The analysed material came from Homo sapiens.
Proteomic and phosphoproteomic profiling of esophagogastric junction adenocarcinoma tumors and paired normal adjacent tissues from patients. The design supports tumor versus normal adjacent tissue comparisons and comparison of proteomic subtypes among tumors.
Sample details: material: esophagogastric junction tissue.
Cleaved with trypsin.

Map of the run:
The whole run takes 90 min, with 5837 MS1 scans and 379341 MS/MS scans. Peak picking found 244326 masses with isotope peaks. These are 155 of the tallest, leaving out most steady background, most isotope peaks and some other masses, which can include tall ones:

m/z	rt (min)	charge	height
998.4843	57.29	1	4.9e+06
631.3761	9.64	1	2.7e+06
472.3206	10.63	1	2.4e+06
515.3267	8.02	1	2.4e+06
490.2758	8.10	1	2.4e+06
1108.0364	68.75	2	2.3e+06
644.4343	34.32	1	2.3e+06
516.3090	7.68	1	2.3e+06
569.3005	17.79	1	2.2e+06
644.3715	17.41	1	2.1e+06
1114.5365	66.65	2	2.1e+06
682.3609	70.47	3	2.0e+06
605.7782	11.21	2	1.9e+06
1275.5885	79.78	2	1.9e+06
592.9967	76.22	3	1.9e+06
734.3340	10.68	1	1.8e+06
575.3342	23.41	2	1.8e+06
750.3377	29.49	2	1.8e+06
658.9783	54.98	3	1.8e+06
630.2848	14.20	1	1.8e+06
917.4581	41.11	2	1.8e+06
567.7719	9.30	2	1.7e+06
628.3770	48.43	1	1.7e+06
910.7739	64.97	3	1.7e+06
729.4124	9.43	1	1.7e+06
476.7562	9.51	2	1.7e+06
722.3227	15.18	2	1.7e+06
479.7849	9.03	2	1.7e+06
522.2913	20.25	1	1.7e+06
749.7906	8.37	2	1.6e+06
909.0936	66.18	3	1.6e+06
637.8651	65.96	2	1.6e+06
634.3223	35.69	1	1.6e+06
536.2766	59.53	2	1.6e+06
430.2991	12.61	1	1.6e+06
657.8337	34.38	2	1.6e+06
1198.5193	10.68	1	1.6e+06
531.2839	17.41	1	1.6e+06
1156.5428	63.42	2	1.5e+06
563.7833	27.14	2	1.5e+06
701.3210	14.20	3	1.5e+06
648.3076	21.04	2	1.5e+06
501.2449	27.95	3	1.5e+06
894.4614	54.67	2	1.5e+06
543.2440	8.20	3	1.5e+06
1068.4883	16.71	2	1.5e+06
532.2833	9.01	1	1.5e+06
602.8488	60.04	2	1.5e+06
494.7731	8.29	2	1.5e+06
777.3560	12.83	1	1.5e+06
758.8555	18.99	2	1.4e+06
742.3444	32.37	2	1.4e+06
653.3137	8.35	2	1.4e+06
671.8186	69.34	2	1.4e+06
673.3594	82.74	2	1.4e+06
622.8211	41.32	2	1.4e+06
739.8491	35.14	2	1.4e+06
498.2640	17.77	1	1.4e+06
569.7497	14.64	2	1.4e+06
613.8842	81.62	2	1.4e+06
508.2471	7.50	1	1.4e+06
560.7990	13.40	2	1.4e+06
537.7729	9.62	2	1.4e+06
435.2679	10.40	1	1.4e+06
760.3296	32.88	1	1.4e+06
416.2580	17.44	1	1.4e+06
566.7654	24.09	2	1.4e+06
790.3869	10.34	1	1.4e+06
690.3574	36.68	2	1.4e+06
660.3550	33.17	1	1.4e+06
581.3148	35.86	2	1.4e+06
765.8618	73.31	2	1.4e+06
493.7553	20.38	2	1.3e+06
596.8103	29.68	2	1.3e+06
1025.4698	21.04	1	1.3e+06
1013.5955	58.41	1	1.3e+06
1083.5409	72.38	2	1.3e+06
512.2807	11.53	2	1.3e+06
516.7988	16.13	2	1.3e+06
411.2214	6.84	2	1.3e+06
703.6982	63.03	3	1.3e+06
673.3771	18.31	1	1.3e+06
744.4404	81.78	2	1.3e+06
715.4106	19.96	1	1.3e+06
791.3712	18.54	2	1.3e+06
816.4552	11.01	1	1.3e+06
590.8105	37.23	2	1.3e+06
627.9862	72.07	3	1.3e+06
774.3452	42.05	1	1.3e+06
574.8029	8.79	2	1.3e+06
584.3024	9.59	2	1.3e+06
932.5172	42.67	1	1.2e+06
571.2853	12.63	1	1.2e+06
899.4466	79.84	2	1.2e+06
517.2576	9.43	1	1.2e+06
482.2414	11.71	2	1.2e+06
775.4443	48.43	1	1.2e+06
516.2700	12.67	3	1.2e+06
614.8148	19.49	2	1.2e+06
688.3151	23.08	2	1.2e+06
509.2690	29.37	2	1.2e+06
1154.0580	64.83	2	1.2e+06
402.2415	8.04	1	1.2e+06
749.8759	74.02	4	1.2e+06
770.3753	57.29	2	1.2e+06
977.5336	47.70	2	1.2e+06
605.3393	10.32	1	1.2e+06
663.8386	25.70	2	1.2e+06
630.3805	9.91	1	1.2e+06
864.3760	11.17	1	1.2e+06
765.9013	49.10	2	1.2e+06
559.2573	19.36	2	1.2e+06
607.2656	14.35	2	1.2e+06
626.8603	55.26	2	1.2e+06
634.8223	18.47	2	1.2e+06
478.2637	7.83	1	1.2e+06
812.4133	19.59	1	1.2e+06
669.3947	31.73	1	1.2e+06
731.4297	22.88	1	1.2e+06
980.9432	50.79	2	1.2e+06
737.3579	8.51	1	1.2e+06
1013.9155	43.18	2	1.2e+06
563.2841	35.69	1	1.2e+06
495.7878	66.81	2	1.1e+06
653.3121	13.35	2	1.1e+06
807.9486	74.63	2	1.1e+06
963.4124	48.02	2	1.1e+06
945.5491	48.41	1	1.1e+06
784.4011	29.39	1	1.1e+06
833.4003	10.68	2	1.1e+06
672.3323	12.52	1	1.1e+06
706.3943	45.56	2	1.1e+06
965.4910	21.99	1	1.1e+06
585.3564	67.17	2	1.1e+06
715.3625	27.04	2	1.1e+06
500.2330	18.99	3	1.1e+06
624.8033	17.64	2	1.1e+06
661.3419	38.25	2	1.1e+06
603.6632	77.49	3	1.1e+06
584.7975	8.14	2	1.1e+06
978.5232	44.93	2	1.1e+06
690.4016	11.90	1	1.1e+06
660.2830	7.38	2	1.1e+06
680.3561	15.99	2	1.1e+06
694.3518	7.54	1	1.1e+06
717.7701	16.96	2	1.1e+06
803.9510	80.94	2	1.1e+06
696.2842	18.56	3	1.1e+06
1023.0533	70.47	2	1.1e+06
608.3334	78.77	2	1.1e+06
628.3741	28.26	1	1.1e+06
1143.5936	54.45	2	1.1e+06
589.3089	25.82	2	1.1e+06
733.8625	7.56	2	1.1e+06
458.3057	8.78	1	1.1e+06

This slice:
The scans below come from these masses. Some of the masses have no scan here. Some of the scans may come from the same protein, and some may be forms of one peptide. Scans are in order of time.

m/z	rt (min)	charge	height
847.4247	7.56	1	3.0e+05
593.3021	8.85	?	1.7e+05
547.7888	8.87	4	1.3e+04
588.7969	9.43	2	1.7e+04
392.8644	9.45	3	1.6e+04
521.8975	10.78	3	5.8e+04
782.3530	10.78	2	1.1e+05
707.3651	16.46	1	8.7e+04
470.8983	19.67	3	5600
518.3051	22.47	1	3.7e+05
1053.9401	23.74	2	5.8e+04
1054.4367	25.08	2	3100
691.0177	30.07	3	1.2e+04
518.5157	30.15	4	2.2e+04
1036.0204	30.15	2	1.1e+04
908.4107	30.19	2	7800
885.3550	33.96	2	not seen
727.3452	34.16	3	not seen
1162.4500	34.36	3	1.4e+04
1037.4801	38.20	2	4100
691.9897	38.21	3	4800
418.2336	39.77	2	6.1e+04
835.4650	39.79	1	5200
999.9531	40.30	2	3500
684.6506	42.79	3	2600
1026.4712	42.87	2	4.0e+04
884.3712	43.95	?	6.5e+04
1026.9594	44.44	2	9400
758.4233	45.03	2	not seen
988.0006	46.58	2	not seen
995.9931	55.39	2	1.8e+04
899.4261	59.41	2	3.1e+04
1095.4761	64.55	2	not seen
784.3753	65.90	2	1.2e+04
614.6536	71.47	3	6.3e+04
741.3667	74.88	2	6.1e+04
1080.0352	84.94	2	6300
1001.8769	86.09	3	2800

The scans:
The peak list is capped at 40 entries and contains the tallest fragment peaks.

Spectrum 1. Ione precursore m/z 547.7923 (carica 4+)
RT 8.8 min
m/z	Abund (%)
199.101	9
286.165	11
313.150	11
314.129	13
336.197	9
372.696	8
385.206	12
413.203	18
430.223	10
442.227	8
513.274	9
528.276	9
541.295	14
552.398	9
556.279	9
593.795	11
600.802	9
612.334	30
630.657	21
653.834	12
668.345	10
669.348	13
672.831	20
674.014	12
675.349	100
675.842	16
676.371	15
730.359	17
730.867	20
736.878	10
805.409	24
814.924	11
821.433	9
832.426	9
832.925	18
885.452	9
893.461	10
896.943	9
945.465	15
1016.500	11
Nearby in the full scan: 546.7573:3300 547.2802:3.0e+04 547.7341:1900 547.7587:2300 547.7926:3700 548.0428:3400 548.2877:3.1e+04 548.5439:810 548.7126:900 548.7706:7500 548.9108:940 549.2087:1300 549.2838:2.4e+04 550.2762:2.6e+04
Fragment ions: 675.35 (y12++), 612.33 (b6+), 630.66 (y17+++), 730.87 (y13-NH3++), 413.20 (internal PESV), 730.36 (y13-H2O++), 945.47 (y17++), 313.15 (internal TNP), 896.94 (y16++), 528.28 (y5-H2O+), 832.43 (y15++), 442.23 (internal KPES)
Suggested sequence: GIKPESVQPHRPTTNPNTSK [probable, 90%]

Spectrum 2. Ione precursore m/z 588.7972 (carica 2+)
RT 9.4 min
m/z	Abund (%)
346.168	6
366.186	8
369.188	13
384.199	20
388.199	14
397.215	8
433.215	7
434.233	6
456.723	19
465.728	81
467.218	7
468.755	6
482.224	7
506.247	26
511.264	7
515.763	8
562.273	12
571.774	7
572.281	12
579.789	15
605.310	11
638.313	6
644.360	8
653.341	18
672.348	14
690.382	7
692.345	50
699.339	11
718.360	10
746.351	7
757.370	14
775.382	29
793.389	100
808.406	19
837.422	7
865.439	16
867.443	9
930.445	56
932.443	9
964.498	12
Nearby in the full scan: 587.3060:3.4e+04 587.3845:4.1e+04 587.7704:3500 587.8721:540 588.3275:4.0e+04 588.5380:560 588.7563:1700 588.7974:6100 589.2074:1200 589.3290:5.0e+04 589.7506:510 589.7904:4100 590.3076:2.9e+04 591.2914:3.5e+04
Fragment ions: 793.39 (y8+), 465.73 (y9++), 930.45 (y9+), 692.35 (y7+), 775.38 (y8-H2O+), 506.25 (y5+), 384.20 (b3+), 456.72 (y9-H2O++), 808.41 (b7+), 653.34 (b6-H2O+), 865.44 (b8+), 579.79 (prec-H2O++), 388.20 (y8-H2O++), 369.19 (y4+), 572.28 (b5+), 964.50 (b9+), 605.31 (y6+), 366.19 (b3-H2O+), 433.22 (b8++), 511.26 (b10++)
Suggested sequence: FVHTSVHGVGH [confident, 99%]

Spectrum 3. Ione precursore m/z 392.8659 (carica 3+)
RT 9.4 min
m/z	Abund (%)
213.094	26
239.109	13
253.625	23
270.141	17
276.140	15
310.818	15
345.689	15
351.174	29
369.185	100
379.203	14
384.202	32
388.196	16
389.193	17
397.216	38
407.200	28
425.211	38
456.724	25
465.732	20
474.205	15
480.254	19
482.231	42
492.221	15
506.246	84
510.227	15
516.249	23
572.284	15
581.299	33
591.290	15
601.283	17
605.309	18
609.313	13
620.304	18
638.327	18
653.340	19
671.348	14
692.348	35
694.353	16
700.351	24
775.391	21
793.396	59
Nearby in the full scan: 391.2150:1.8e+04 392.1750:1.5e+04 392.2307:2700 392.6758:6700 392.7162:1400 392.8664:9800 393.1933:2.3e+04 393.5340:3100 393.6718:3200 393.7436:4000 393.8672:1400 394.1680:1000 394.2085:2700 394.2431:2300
The same neutral mass as scan 2, in a different charge state and at about the same time. Shared peaks include that scan's b3+, b5+, y4+, y5+, y6+, y7+, y8+ and y9++.
Fragment ions: 369.19 (y4+), 506.25 (y5+), 793.40 (y8+), 425.21 (internal VHTS), 692.35 (y7+), 384.20 (b3+), 351.17 (y4-H2O+), 213.09 (y2+), 456.72 (y9-H2O++), 253.63 (y5++), 775.39 (y8-H2O+), 465.73 (y9++), 653.34 (b6-H2O+), 605.31 (y6+), 388.20 (y8-H2O++), 572.28 (b5+), 671.35 (b6+)
Suggested sequence: FVHTSVHGVGH [confident, 99%]

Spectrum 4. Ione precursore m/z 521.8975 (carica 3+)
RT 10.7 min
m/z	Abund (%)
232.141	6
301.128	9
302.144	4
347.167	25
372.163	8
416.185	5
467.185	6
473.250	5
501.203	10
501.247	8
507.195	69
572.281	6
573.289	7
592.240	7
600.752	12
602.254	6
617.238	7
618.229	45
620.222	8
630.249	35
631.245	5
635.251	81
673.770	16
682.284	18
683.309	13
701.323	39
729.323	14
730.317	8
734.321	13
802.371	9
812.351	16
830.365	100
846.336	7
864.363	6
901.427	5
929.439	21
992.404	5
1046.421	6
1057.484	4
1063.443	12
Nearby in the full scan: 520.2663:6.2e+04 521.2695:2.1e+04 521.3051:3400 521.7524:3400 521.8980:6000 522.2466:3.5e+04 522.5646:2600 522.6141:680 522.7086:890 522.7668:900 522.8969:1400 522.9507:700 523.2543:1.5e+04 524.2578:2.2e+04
Fragment ions: 830.37 (b7+), 635.25 (y5+), 507.20 (y4+), 618.23 (y5-NH3+), 701.32 (b6+), 347.17 (y3+), 929.44 (b8+), 682.28 (y11++), 812.35 (b7-H2O+), 673.77 (y11-NH3++), 734.32 (y6+), 683.31 (b6-H2O+), 600.75 (y10++), 1063.44 (y9+), 501.20 (internal YHAE), 802.37 (a7+), 301.13 (internal YH), 501.25 (b4+), 372.16 (internal YHA), 617.24 (y5-H2O+), 592.24 (y10-NH3++), 846.34 (y7-NH3+), 1046.42 (y9-NH3+), 572.28 (b5+), 232.14 (y2+), 467.19 (internal HAEE), 473.25 (a4+), 992.40 (y8+), 1057.48 (b9+)
Suggested sequence: TVYHAEEVQC(+57.02)DGR [confident, 99%]

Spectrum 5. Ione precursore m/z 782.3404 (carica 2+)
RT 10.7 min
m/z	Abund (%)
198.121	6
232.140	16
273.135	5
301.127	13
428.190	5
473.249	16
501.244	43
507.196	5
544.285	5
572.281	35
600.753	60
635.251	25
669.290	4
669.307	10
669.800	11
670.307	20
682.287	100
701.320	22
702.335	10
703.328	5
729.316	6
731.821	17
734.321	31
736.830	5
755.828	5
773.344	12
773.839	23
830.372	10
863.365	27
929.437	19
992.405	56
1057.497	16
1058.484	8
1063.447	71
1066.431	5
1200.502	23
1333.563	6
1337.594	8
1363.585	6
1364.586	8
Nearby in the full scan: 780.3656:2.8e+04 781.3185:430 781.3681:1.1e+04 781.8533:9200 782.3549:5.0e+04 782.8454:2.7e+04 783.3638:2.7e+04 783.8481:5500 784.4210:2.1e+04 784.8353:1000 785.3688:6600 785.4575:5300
The same neutral mass as scan 4, in a different charge state and at about the same time. Recurring here: that scan's y2+, y4+, y5+, y6+, y8+, y9+, y10++ and y11++.
Fragment ions: 682.29 (y11++), 1063.45 (y9+), 600.75 (y10++), 992.41 (y8+), 501.24 (b4+), 572.28 (b5+), 734.32 (y6+), 863.37 (y7+), 635.25 (y5+), 773.84 (prec-NH3++), 1200.50 (y10+), 701.32 (b6+), 929.44 (b8+), 731.82 (y12++), 232.14 (y2+), 1057.50 (b9+), 473.25 (a4+), 301.13 (internal YH), 773.34 (prec-H2O++), 830.37 (b7+), 1364.59 (y11+ isotope), 1363.59 (y11+), 507.20 (y4+), 544.29 (a5+), 273.14 (internal YH-CO)
Suggested sequence: TVYHAEEVQC(+57.02)DGR [confident, 99%]

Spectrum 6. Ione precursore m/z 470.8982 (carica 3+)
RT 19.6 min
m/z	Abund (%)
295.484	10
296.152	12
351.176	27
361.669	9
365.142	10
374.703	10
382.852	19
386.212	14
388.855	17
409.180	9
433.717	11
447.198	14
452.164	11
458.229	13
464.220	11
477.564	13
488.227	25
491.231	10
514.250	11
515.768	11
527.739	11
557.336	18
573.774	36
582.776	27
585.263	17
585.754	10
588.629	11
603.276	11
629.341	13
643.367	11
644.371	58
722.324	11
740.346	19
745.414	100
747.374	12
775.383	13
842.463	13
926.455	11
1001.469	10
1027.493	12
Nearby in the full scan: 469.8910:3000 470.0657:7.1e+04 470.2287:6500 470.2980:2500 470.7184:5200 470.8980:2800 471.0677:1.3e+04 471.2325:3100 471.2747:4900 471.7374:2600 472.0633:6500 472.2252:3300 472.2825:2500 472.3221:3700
Compared with scan 2, this peptide measures about 234.09 Da heavier. Shifted by that mass, divided by the ion's charge: scan 2's y5+ to 740.35 (y7+ here), y8+ to 1027.49 (y10+ here), y9++ to 582.78 (y11++ here).
Fragment ions: 573.77 (y11-H2O++), 351.18 (internal HGVG), 582.78 (y11++), 740.35 (y7+), 388.86 (y11+++), 447.20 (y4+), 1027.49 (y10+), 514.25 (y10++), 361.67 (y7-H2O++)
Suggested sequence: FVHTSVHGVGHSF [probable, 90%]

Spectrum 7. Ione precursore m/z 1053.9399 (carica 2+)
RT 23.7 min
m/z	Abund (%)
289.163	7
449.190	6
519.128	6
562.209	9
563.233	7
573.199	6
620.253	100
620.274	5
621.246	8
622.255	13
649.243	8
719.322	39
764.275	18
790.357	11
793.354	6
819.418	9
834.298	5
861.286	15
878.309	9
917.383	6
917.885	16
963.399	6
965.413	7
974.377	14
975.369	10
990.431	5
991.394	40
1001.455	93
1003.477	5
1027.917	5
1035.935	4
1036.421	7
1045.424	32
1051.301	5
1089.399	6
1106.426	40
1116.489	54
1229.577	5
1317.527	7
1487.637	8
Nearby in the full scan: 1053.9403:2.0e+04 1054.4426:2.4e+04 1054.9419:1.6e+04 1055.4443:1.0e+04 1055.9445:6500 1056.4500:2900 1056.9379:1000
Fragment ions: 620.25 (y5+), 1001.46 (y9+), 1116.49 (y10+), 1106.43 (b9+), 991.39 (b8+), 719.32 (y6+), 1045.42 (prec-NH3++), 764.28 (b6+), 861.29 (b7-NH3+), 974.38 (b8-NH3+), 790.36 (y7+), 878.31 (b7+), 562.21 (b4+), 649.24 (b5+), 621.25 (a5+), 1487.64 (b13+), 563.23 (y4+), 1317.53 (b11+), 289.16 (y2+), 449.19 (y3+), 917.38 (y16++), 1089.40 (b9-NH3+), 963.40 (a8+), 1229.58 (y11+)
Suggested sequence: LC(+57.02)QC(+57.02)SDNIDPNAVGNC(+57.02)NR [confident, 99%]

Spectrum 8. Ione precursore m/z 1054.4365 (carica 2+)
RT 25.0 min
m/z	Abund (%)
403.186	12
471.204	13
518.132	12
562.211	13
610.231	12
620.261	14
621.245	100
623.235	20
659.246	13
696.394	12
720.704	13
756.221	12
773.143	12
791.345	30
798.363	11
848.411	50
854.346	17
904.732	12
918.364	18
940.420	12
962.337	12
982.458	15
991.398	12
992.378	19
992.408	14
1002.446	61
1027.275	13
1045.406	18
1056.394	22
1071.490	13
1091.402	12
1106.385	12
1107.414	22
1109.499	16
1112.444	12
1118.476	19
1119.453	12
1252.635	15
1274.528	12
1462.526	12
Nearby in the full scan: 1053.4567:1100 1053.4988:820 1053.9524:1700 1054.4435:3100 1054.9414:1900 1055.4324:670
Fragment ions: 621.25 (y5+), 1002.45 (y9+), 791.35 (y7+), 992.41 (b8+ isotope), 562.21 (b4+), 991.40 (b8+)
Suggested sequence: LC(+57.02)QC(+57.02)SDNIDPNAVGNC(+57.02)N(+0.98)R [possible, 40%]; or LC(+57.02)QC(+57.02)SDNIDPNAVGN(+0.98)C(+57.02)NR [unlikely, 35%]; or something unlisted [unlikely, 25%]
The doubt is over which residue is modified.

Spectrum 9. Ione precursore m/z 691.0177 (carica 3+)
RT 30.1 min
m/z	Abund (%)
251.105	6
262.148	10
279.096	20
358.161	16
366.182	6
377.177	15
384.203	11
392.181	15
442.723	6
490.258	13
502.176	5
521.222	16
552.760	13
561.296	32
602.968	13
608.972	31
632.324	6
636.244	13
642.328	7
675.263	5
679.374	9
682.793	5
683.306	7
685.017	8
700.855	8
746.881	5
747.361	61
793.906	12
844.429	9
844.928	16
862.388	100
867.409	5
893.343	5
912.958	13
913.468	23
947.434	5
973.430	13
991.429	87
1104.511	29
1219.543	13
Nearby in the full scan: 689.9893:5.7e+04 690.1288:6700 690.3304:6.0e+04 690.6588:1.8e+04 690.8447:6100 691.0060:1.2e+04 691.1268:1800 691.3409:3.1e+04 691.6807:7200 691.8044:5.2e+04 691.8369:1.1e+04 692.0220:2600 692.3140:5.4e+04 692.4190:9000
Compared with scan 6, the neutral mass is about 660.36 Da heavier. Moved by the same mass, divided by the ion's charge: that scan's y10++ to 844.43 (y16++ here), y11++ to 912.96 (y17++ here), y11+++ to 608.97 (y17+++ here).
Fragment ions: 608.97 (y17+++), 913.47 (y8+), 844.93 (y16++ isotope), 912.96 (y17++), 793.91 (y15++), 384.20 (b3+), 844.43 (y16++), 679.37 (y6+), 685.02 (prec-H2O+++), 700.86 (y13++), 632.32 (y12++)
Suggested sequence: FVHTSVHGVGHSFVQSAFK [probable, 90%]
Apparently also in the isolation window: YDIEDGEAIDSR (2+), giving 262.15 (y2+), 279.10 (b2+), 377.18 (y3+), 392.18 (b3+), 490.26 (y4+), 521.22 (b4+), 561.30 (y5+), 747.36 (y7+), 862.39 (y8+), 893.34 (b8+), 991.43 (y9+), 1104.51 (y10+), 1219.54 (y11+)

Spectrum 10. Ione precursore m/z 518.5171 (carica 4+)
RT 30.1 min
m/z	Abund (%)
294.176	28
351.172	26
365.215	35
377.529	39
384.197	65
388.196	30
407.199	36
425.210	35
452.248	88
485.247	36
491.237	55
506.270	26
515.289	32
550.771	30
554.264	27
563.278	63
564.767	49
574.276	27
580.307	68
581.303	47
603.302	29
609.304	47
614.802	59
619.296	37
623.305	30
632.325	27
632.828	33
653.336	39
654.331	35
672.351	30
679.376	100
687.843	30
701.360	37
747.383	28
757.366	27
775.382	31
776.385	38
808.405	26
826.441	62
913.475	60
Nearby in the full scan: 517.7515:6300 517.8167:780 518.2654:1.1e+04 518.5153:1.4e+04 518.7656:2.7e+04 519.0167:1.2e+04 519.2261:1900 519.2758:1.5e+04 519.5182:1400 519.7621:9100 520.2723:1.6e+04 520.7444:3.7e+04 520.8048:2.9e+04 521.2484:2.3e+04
The same neutral mass as scan 9, at another charge and at about the same time. Recurring here: scan 9's b3+, y6+, y8+ and y12++.
Fragment ions: 679.38 (y6+), 452.25 (y4+), 580.31 (y5+), 384.20 (b3+), 563.28 (y5-NH3+), 826.44 (y7+), 913.48 (y8+), 653.34 (b6-H2O+), 485.25 (b4+), 365.22 (y3+), 425.21 (internal VHTS), 632.83 (y12++ isotope), 623.31 (b12++), 687.84 (b13-H2O++), 294.18 (y2+), 632.33 (y12++), 554.26 (b5-H2O+), 808.41 (b7+)
Suggested sequence: FVHTSVHGVGHSFVQSAFK [confident, 99%]

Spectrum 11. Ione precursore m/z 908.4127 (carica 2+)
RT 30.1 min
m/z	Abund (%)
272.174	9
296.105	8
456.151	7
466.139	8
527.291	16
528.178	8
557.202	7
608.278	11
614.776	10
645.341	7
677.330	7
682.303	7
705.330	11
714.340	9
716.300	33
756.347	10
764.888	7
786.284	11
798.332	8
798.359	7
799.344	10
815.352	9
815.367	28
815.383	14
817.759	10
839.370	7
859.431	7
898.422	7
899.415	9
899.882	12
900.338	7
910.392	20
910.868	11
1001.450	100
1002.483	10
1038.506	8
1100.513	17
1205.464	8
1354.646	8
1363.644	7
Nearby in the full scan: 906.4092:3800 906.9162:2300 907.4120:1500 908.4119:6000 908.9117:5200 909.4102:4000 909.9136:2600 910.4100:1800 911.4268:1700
Fragment ions: 1001.45 (y9+), 716.30 (b6+), 815.37 (b7+), 1100.51 (y10+), 899.88 (prec-NH3++), 899.42 (prec-H2O++), 528.18 (b4-H2O+), 798.33 (b7-NH3+)
Suggested sequence: C(+57.02)QQEGLVPEGGVEEER [possible, 60%]; or something unlisted [possible, 40%]

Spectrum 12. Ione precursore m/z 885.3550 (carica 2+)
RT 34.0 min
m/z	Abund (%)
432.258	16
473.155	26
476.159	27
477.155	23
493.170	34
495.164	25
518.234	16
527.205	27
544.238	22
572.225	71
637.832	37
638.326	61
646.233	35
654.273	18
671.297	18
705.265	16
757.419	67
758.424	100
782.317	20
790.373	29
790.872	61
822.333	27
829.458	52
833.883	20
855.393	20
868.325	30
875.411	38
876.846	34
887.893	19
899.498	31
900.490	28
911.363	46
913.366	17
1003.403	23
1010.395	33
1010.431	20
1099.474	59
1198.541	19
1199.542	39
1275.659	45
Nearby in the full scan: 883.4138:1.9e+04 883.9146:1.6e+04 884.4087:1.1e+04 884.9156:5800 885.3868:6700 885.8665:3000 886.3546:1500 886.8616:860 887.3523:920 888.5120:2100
Fragment ions: 911.36 (y7+), 646.23 (b5+), 876.85 (prec-NH3++), 782.32 (y6+), 1010.43 (y8+)
Suggested sequence: C(+39.99)VC(+57.02)KDNVEGFNC(+57.02)ER [unlikely, 35%]; or something unlisted [likely, 65%]

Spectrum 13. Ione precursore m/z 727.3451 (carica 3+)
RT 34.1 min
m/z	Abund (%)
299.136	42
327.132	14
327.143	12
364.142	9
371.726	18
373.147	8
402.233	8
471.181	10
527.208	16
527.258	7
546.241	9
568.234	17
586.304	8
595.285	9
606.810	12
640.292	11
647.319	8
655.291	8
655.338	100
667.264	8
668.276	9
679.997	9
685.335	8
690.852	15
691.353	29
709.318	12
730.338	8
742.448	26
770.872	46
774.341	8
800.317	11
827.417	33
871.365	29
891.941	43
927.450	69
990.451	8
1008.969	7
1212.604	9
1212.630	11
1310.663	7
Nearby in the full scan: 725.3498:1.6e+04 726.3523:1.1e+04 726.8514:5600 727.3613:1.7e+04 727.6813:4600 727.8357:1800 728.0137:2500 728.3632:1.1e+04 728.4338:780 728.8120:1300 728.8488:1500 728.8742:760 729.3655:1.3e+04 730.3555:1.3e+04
Fragment ions: 655.34 (y12++), 927.45 (y17++), 770.87 (y14++), 891.94 (y16++), 299.14 (a2+), 827.42 (y15++), 871.37 (b7+), 742.45 (y6+), 371.73 (y6++), 568.23 (internal PPGNSD), 527.21 (b4+), 690.85 (y13++), 327.13 (b2+), 606.81 (y11++), 1212.63 (y11+), 800.32 (b6+), 640.29 (b5+), 471.18 (internal PGNSD), 1008.97 (y18++)
Suggested sequence: YYAELC(+57.02)APPGNSDPEQLKK [confident, 99%]

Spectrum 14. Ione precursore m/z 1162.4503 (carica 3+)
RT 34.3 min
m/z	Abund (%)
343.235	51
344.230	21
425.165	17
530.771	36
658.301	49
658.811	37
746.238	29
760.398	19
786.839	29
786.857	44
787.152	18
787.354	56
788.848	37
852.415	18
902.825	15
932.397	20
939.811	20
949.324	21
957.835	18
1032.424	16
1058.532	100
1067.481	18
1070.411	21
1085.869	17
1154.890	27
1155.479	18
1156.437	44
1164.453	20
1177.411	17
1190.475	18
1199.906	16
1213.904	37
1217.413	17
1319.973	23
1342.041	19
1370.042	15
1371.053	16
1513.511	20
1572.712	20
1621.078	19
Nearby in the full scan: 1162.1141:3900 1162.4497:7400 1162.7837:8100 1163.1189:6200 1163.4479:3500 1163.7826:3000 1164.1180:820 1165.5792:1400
Fragment ions: 1058.53 (y11+), 787.35 (y15++ isotope), 343.24 (y3+), 658.30 (y13++), 1156.44 (prec-H2O+++), 786.86 (y15++), 746.24 (b6+), 1572.71 (y15+), 1342.04 (y26++), 760.40 (y7+), 1190.48 (y23++), 1177.41 (b11+), 1032.42 (y19++)
Suggested sequence: C(+57.02)SDGYYGDSTAGTSSDC(+57.02)Q(+0.98)PC(+57.02)PC(+57.02)PGGSSC(+57.02)AVVPK [possible, 45%]; or C(+57.02)SDGYYGDSTAGTSSDC(+57.02)QPC(+57.02)PC(+57.02)PGGSSC(+57.02)AVVPK via the M+1 peak [possible, 45%]; or something unlisted [unlikely, 10%]
The 1 Da shift has two readings: isotope or deamidation.

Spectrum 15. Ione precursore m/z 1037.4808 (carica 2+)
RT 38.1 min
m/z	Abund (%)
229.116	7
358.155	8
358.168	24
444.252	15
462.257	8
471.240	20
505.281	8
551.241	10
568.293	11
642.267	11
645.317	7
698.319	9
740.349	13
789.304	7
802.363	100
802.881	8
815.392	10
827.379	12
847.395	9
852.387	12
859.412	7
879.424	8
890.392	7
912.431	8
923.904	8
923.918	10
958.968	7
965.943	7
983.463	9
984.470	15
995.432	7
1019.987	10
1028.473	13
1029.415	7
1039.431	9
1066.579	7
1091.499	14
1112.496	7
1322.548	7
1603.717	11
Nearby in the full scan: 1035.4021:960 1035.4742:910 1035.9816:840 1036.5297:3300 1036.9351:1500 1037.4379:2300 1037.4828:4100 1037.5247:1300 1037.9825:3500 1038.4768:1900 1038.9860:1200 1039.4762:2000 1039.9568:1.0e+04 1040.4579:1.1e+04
Fragment ions: 802.36 (y15++), 471.24 (b4+), 444.25 (y4-H2O+), 1091.50 (y9+), 740.35 (b7+), 1028.47 (prec-H2O++), 827.38 (b8+), 1603.72 (y15+), 568.29 (b5+), 815.39 (y7+), 983.46 (b10+), 358.16 (b3+), 462.26 (y4+), 1112.50 (b11+), 229.12 (b2+)
Suggested sequence: VEELPGDSGVEFTHDESVK [confident, 99%]

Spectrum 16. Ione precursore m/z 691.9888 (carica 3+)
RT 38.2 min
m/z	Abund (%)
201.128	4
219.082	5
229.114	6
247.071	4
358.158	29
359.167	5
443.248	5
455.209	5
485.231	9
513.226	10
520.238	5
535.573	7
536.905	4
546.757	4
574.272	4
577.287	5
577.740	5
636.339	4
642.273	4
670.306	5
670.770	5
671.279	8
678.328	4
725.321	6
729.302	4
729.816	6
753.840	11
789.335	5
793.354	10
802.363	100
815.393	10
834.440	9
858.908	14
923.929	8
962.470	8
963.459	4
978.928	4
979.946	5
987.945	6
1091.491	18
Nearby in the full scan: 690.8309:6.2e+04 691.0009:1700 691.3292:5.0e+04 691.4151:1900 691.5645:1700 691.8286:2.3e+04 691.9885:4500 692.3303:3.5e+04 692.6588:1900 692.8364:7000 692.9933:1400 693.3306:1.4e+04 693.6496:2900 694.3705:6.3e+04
The same neutral mass as scan 15, at another charge and at about the same time. The peaks in common include scan 15's b2+, b3+, y7+, y9+ and y15++.
Fragment ions: 802.36 (y15++), 358.16 (b3+), 1091.49 (y9+), 858.91 (y16++), 753.84 (y14++), 513.23 (internal PGDSGV), 793.35 (y15-H2O++), 815.39 (y7+), 962.47 (y8+), 229.11 (b2+), 725.32 (y13++), 987.95 (y18++), 577.29 (y5+), 978.93 (y18-H2O++)
Suggested sequence: VEELPGDSGVEFTHDESVK [confident, 99%]

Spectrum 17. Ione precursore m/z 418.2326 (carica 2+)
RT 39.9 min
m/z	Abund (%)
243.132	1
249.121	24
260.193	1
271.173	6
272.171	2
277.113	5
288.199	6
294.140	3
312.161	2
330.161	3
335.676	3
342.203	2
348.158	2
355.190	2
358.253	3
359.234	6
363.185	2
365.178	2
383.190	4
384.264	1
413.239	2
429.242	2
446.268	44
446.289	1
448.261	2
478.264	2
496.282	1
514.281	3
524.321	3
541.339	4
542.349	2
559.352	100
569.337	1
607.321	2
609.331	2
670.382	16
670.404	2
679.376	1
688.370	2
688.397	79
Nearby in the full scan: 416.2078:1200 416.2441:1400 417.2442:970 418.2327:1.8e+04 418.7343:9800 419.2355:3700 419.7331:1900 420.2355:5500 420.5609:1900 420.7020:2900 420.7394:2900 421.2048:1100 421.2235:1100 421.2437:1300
Fragment ions: 559.35 (y5+), 688.40 (y6+), 446.27 (y4+), 249.12 (a2+), 670.38 (y6-H2O+), 359.23 (y3+), 288.20 (y2+), 271.17 (y2-NH3+), 277.11 (b2+), 541.34 (y5-H2O+), 330.16 (internal EIS), 429.24 (y4-NH3+), 243.13 (internal EI)
Suggested sequence: FEISAIR [probable, 95%]

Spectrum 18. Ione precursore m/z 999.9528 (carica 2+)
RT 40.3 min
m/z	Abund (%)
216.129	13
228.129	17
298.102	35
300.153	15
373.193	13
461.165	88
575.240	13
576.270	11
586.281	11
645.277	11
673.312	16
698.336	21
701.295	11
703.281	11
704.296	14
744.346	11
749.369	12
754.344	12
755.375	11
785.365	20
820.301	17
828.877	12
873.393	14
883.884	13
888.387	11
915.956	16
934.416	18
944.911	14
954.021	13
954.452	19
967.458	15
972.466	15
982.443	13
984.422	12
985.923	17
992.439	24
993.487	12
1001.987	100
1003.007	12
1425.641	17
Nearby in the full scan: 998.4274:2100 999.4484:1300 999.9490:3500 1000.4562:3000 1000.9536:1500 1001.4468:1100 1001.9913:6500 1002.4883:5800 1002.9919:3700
Fragment ions: 461.17 (y3+), 298.10 (y2+), 785.37 (y13++), 934.42 (y16-NH3++), 228.13 (b2+), 1425.64 (b13+), 828.88 (y14++), 703.28 (y5+)
Suggested sequence: NLDSTTVAIHDEEIYC(+47.98)K [unlikely, 30%]; or something unlisted [likely, 70%]

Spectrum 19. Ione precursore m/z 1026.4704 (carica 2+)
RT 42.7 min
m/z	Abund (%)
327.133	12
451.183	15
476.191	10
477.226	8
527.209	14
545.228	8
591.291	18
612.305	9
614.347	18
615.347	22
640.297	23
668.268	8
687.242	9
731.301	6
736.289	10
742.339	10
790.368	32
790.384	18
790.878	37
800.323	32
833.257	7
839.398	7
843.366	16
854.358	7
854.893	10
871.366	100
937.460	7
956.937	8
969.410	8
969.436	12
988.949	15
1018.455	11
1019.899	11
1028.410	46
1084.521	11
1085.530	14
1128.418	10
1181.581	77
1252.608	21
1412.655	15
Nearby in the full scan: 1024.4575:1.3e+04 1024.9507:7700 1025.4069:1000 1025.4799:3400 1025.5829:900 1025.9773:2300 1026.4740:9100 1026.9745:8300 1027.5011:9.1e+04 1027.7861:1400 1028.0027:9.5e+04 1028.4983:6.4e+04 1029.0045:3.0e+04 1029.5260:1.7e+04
Against scan 13, this peptide measures about 128.09 Da lighter. Shared peaks include that scan's b2+, b4+, b5+, b6+ and b7+. Moved by the same mass, divided by the ion's charge: scan 13's y6+ to 614.35 (y5+ here), y11+ to 1084.52 (y10+ here), y12++ to 591.29 (y11++ here).
Fragment ions: 871.37 (b7+), 1181.58 (y11+), 800.32 (b6+), 640.30 (b5+), 1252.61 (y12+), 591.29 (y11++), 614.35 (y5+), 843.37 (a7+), 1412.66 (y13+), 1085.53 (y10+ isotope), 527.21 (b4+), 327.13 (b2+), 1084.52 (y10+), 854.89 (y16-NH3++), 612.31 (a5+)
Suggested sequence: YYAELC(+57.02)APPGNSDPEQLK [probable, 90%]

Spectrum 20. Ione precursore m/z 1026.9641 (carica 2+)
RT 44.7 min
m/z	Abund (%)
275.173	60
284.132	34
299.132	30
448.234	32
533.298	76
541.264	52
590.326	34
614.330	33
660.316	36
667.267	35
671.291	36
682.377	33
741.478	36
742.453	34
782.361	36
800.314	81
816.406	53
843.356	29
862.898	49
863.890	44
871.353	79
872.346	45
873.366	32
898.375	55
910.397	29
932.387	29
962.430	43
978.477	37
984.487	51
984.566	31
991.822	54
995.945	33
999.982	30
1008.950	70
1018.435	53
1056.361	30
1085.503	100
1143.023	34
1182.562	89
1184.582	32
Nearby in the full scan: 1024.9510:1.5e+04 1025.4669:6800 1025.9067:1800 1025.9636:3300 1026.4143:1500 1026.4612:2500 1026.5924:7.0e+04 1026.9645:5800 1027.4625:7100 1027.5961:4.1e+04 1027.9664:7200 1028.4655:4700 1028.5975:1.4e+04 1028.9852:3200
Fragment ions: 1085.50 (y10+), 1182.56 (y11+), 800.31 (b6+), 871.35 (b7+), 816.41 (y7+), 1018.44 (prec-NH3++), 863.89 (y16++), 299.13 (a2+)
Suggested sequence: YYAELC(+57.02)APPGN(+0.98)SDPEQLK [unlikely, 35%]; or something unlisted [likely, 65%]

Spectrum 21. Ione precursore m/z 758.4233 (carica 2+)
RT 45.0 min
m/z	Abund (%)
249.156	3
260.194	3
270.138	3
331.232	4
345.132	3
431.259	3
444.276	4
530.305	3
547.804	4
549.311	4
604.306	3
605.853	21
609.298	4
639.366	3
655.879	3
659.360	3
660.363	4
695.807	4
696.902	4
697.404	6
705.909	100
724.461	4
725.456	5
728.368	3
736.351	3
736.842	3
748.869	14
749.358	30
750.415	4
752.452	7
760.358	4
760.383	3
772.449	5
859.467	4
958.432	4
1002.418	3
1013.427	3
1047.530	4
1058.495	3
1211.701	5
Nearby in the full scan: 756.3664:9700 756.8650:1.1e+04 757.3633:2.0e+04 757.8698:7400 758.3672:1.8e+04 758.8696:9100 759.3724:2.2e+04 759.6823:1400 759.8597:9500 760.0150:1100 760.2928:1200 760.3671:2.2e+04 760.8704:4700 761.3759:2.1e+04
Fragment ions: none
Suggested sequence: not identified

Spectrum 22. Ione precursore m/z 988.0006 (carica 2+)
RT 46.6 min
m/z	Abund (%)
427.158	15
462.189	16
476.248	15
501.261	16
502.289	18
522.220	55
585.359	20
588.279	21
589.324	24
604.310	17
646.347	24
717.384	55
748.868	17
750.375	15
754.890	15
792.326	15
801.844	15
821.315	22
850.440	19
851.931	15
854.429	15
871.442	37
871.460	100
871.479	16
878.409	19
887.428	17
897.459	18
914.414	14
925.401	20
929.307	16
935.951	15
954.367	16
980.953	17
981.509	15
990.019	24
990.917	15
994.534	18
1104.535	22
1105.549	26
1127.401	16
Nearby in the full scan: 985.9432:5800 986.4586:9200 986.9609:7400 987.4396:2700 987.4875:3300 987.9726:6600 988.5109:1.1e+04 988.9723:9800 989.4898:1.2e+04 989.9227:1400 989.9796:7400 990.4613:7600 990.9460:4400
Fragment ions: 871.46 (y8+), 717.38 (b6+), 646.35 (y6+), 589.32 (y5+), 1104.54 (b9+), 897.46 (y16-H2O++), 502.29 (y4+), 604.31 (b5+), 476.25 (b4+), 750.38 (y13++), 854.43 (y8-NH3+)
Suggested sequence: YLQAQLC(+57.02)NLPQGSLQNK [probable, 90%]

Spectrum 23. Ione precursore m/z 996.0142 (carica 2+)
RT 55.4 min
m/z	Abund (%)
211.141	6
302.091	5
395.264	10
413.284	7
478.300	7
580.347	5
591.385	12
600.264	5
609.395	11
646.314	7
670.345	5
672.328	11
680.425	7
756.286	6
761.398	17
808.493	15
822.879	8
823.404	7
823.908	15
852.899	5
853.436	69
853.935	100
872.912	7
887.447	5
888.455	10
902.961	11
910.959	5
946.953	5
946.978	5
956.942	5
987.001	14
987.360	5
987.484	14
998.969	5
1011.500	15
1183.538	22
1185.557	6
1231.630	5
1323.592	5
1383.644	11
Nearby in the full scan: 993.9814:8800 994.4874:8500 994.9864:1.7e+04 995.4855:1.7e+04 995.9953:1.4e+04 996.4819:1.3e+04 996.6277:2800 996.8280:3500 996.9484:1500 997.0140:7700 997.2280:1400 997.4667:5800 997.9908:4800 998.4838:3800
Fragment ions: 853.94 (y16++ isotope), 853.44 (y16++), 1183.54 (y11+), 761.40 (y7+), 808.49 (b8+), 1011.50 (y9+), 987.00 (prec-H2O++), 987.48 (prec-NH3++), 591.39 (b6-H2O+), 609.40 (b6+), 902.96 (y17++), 395.26 (internal PLIA), 478.30 (b5-H2O+), 680.43 (b7+), 211.14 (internal PL)
Suggested sequence: VSVPLIAQGN(+0.98)SYPSETTVK [probable, 90%]

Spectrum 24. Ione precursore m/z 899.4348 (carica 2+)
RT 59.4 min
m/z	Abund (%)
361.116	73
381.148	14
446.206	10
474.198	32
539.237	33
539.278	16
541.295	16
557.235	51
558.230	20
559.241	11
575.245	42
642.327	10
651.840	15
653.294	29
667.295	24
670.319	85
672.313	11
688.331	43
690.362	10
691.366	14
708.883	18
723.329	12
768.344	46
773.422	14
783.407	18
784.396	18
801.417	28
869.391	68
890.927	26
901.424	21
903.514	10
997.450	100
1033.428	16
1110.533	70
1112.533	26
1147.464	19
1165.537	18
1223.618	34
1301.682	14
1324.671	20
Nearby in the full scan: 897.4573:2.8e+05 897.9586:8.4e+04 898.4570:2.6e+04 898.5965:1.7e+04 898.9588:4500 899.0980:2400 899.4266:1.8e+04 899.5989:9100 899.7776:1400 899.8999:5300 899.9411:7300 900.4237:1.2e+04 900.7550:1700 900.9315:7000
Fragment ions: 997.45 (y8+), 670.32 (b6-H2O+), 361.12 (b3+), 1110.53 (y9+), 869.39 (y7+), 557.24 (b5-H2O+), 768.34 (y6+), 688.33 (b6+), 575.25 (b5+), 1223.62 (y10+), 539.24 (y4+), 474.20 (b4+), 801.42 (b7+), 667.30 (y5+), 1324.67 (y11+), 783.41 (b7-H2O+), 784.40 (b7-NH3+), 773.42 (a7+), 446.21 (a4+)
Suggested sequence: MNDLTIIQTTQGFC(+57.02)R [confident, 99%]

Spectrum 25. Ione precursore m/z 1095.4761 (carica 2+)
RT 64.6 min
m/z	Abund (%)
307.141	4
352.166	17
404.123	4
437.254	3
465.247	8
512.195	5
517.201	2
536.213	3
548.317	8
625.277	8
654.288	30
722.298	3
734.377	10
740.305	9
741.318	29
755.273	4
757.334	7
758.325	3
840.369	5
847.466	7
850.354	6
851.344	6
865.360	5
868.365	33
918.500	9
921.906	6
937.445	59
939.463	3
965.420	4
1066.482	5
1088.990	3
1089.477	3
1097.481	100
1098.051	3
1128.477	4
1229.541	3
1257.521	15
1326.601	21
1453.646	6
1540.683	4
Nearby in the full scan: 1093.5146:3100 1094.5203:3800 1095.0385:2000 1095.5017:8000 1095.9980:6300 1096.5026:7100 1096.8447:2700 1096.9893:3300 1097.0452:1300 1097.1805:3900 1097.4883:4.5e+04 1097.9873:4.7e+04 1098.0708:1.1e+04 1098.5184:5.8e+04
Fragment ions: 734.38 (y6+), 918.50 (y8+), 548.32 (y4+), 847.47 (y7+), 965.42 (y16++)
Suggested sequence: EMDDEEYSC(+57.02)IALGEPLYR [probable, 90%]

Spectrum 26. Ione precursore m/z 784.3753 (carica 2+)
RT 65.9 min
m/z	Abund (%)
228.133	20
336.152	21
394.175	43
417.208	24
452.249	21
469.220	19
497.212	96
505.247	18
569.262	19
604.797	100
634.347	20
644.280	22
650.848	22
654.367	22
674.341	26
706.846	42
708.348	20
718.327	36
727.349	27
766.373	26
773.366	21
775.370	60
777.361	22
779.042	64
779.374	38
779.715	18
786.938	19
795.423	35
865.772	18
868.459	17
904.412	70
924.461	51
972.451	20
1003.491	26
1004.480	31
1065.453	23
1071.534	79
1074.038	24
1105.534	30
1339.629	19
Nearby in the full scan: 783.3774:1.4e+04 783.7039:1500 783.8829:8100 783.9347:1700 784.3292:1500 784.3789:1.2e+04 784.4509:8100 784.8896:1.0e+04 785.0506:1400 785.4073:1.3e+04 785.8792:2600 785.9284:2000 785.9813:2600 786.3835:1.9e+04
Fragment ions: 604.80 (y10++), 497.21 (b4+), 1071.53 (y9+), 775.37 (prec-H2O++), 924.46 (y8+), 706.85 (y12++), 795.42 (y7+), 644.28 (b5+), 452.25 (y4+), 469.22 (a4+)
Suggested sequence: (+26.02)-EGFHFEETLTGFK [likely, 80%]; or something unlisted [unlikely, 20%]

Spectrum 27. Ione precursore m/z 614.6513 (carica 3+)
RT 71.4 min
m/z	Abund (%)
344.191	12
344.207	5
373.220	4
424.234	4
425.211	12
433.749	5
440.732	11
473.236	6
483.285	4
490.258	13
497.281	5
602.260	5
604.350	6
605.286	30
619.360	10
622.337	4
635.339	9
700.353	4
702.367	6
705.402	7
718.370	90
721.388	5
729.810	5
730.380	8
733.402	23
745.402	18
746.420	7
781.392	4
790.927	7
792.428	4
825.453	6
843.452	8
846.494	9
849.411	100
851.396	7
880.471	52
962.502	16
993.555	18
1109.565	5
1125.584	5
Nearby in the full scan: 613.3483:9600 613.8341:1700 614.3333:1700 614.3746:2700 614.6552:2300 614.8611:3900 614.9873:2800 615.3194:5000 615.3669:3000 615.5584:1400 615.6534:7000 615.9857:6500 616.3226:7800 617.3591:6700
Fragment ions: 849.41 (y7+), 718.37 (y6+), 880.47 (b8+), 605.29 (y5+), 993.56 (b9+), 962.50 (y8+), 440.73 (b8++), 497.28 (b9++), 700.35 (y6-H2O+)
Suggested sequence: NNLNPAQKLMLEQLES [possible, 55%]; or something unlisted [possible, 45%]

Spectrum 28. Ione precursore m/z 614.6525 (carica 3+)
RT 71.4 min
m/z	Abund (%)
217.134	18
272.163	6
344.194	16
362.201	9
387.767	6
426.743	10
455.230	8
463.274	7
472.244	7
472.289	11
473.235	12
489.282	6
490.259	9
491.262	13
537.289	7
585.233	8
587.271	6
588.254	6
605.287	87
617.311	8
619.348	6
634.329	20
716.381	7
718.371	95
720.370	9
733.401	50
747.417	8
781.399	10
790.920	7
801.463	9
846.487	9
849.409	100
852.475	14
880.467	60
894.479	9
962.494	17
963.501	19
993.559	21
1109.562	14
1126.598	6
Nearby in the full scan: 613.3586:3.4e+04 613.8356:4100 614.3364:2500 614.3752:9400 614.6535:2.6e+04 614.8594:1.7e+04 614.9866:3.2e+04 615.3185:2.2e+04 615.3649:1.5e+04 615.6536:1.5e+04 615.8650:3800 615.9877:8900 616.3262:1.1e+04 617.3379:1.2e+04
Fragment ions: 849.41 (y7+), 718.37 (y6+), 605.29 (y5+), 880.47 (b8+), 993.56 (b9+), 963.50 (y8+ isotope), 962.49 (y8+), 852.48 (a8+), 537.29 (y9-NH3++), 588.25 (y5-NH3+), 619.35 (b11++), 587.27 (y5-H2O+)
Suggested sequence: NNLNPAQKLMLEQLES [likely, 75%]; or something unlisted [unlikely, 25%]

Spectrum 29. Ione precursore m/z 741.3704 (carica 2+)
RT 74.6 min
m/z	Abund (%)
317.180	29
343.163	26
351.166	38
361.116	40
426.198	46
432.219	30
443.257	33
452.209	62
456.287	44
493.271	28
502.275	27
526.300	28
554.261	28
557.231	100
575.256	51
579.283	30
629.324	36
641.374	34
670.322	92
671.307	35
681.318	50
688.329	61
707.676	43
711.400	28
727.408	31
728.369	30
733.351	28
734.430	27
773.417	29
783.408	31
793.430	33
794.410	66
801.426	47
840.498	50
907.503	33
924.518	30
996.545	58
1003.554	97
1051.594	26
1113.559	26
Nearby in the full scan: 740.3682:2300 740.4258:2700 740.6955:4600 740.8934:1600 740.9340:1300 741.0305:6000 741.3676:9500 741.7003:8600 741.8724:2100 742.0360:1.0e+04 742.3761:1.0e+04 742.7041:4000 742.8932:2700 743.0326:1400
Relative to scan 24, the neutral mass is about 316.13 Da lighter. Recurring here: that scan's b3+, b5+, b6+ and b7+. Shifted by that mass: that scan's y5+ to 351.17 (y3+ here), y6+ to 452.21 (y4+ here), y8+ to 681.32 (y6+ here), y9+ to 794.41 (y7+ here), y10+ to 907.50 (y8+ here).
Fragment ions: 557.23 (b5-H2O+), 670.32 (b6-H2O+), 794.41 (y7+), 452.21 (y4+), 688.33 (b6+), 575.26 (b5+), 681.32 (y6+), 801.43 (b7+), 361.12 (b3+), 351.17 (y3+), 671.31 (b6-NH3+), 907.50 (y8+), 783.41 (b7-H2O+), 773.42 (a7+), 1113.56 (b10-H2O+), 343.16 (internal NDL)
Suggested sequence: MNDLTIIQTTQGF [confident, 99%]

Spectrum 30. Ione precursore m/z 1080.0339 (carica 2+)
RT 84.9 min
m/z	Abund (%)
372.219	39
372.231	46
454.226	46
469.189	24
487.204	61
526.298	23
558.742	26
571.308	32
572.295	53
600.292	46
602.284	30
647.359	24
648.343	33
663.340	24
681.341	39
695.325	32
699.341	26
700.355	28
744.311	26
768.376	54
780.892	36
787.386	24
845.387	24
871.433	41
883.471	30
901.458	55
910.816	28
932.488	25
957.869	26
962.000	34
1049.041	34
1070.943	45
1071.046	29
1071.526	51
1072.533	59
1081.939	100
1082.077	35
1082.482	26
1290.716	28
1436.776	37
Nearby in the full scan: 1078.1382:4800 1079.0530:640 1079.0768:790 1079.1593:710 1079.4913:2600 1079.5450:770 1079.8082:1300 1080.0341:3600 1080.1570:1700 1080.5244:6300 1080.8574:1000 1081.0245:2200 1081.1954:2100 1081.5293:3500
Fragment ions: 487.20 (b4+), 901.46 (y15++), 768.38 (b7-H2O+), 572.30 (a5+), 1071.53 (prec-NH3++), 600.29 (b5+), 372.22 (y3+), 681.34 (b6-H2O+), 1071.05 (prec-H2O++), 469.19 (b4-H2O+), 647.36 (y5+)
Suggested sequence: ELN(+0.98)ELVSAIEEHFFQPQK [possible, 50%]; or something unlisted [possible, 50%]

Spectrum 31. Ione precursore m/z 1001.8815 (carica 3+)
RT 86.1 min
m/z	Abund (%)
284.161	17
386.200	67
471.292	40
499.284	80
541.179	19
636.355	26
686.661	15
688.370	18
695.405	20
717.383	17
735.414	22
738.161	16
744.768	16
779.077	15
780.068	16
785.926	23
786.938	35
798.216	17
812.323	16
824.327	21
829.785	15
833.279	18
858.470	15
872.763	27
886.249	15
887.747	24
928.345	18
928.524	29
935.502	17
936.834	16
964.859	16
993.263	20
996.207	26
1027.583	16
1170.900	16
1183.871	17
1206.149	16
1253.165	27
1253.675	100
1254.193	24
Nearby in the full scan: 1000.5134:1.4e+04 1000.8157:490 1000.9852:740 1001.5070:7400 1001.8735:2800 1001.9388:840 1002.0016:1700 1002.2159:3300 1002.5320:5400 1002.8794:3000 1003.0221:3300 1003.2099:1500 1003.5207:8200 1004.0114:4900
Fragment ions: 1253.68 (y11-H2O+), 499.28 (b5+), 386.20 (b4+), 471.29 (a5+), 928.52 (y8+), 1253.17 (y22++), 636.36 (y11++), 996.21 (prec-NH3+++), 785.93 (y14++), 735.41 (y13++), 695.41 (b7+), 1027.58 (y9+), 858.47 (b8+)
Suggested sequence: ISQGIPVYLFSDITPTPFVPFTVSHLK [probable, 90%]

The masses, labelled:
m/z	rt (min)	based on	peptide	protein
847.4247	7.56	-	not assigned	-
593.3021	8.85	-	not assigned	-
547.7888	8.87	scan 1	GIKPESVQPHRPTTNPNTSK	CSRP2
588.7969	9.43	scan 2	FVHTSVHGVGH	PGM2
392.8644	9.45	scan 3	FVHTSVHGVGH	PGM2
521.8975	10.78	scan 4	TVYHAEEVQC(+57.02)DGR	CSRP2
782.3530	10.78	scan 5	TVYHAEEVQC(+57.02)DGR	CSRP2
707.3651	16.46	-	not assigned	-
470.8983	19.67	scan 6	FVHTSVHGVGHSF	PGM2
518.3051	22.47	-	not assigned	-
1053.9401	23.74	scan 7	LC(+57.02)QC(+57.02)SDNIDPNAVGNC(+57.02)NR	LAMC1
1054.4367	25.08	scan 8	LC(+57.02)QC(+57.02)SDNIDPNAVGNC(+57.02)N(+0.98)R (only a guess)	LAMC1, if the peptide is right
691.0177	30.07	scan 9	FVHTSVHGVGHSFVQSAFK	PGM2
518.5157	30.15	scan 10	FVHTSVHGVGHSFVQSAFK	PGM2
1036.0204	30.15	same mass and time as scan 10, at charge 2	FVHTSVHGVGHSFVQSAFK	PGM2
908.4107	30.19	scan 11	C(+57.02)QQEGLVPEGGVEEER (uncertain)	FBXO2, if the peptide is right
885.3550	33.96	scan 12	C(+39.99)VC(+57.02)KDNVEGFNC(+57.02)ER (only a guess)	LAMC1, if the peptide is right
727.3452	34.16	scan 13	YYAELC(+57.02)APPGNSDPEQLKK	PGM2
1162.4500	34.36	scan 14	C(+57.02)SDGYYGDSTAGTSSDC(+57.02)Q(+0.98)PC(+57.02)PC(+57.02)PGGSSC(+57.02)AVVPK (uncertain)	LAMC1
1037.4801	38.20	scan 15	VEELPGDSGVEFTHDESVK	FBXO2
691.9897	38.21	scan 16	VEELPGDSGVEFTHDESVK	FBXO2
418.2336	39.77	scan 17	FEISAIR	PGM2
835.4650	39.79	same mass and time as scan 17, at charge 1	FEISAIR	PGM2
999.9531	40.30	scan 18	NLDSTTVAIHDEEIYC(+47.98)K (only a guess)	CSRP2, if the peptide is right
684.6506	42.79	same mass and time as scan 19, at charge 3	YYAELC(+57.02)APPGNSDPEQLK	PGM2
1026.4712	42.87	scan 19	YYAELC(+57.02)APPGNSDPEQLK	PGM2
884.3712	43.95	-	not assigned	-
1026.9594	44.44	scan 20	YYAELC(+57.02)APPGN(+0.98)SDPEQLK (only a guess)	PGM2, if the peptide is right
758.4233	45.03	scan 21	not assigned	-
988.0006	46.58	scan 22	YLQAQLC(+57.02)NLPQGSLQNK	KDM6A
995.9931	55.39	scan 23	VSVPLIAQGN(+0.98)SYPSETTVK	LAMC1
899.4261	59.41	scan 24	MNDLTIIQTTQGFC(+57.02)R	PGM2
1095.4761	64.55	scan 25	EMDDEEYSC(+57.02)IALGEPLYR	PICK1
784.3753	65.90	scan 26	(+26.02)-EGFHFEETLTGFK (uncertain)	PGM2, if the peptide is right
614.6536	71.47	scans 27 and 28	NNLNPAQKLMLEQLES (uncertain)	KDM6A, if the peptide is right
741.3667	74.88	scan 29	MNDLTIIQTTQGF	PGM2
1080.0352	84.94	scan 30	ELN(+0.98)ELVSAIEEHFFQPQK (uncertain)	PGM2, if the peptide is right
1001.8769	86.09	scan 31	ISQGIPVYLFSDITPTPFVPFTVSHLK	PGM2

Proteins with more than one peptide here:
- Scans 1, 4 and 5: 2 peptides of Cysteine and glycine-rich protein 2 (CSRP2, Q16527). These scans cover residues 16-28 and 89-108 of its 193 residues. Scan 18 may belong here too.
- Scans 2, 3, 6, 9, 10, 13, 17, 19, 24, 29 and 31: 9 peptides of Phosphopentomutase (PGM2, Q96G03). These scans cover residues 73-87, 129-155, 250-268, 513-519 and 568-586 of its 612 residues. Scans 20, 26 and 30 may belong here too.
- Scans 7, 14 and 23: 3 peptides of Laminin subunit gamma-1 (LAMC1, P11047). These scans cover residues 604-622, 754-786 and 827-844 of its 1609 residues. Scans 8 and 12 may belong here too.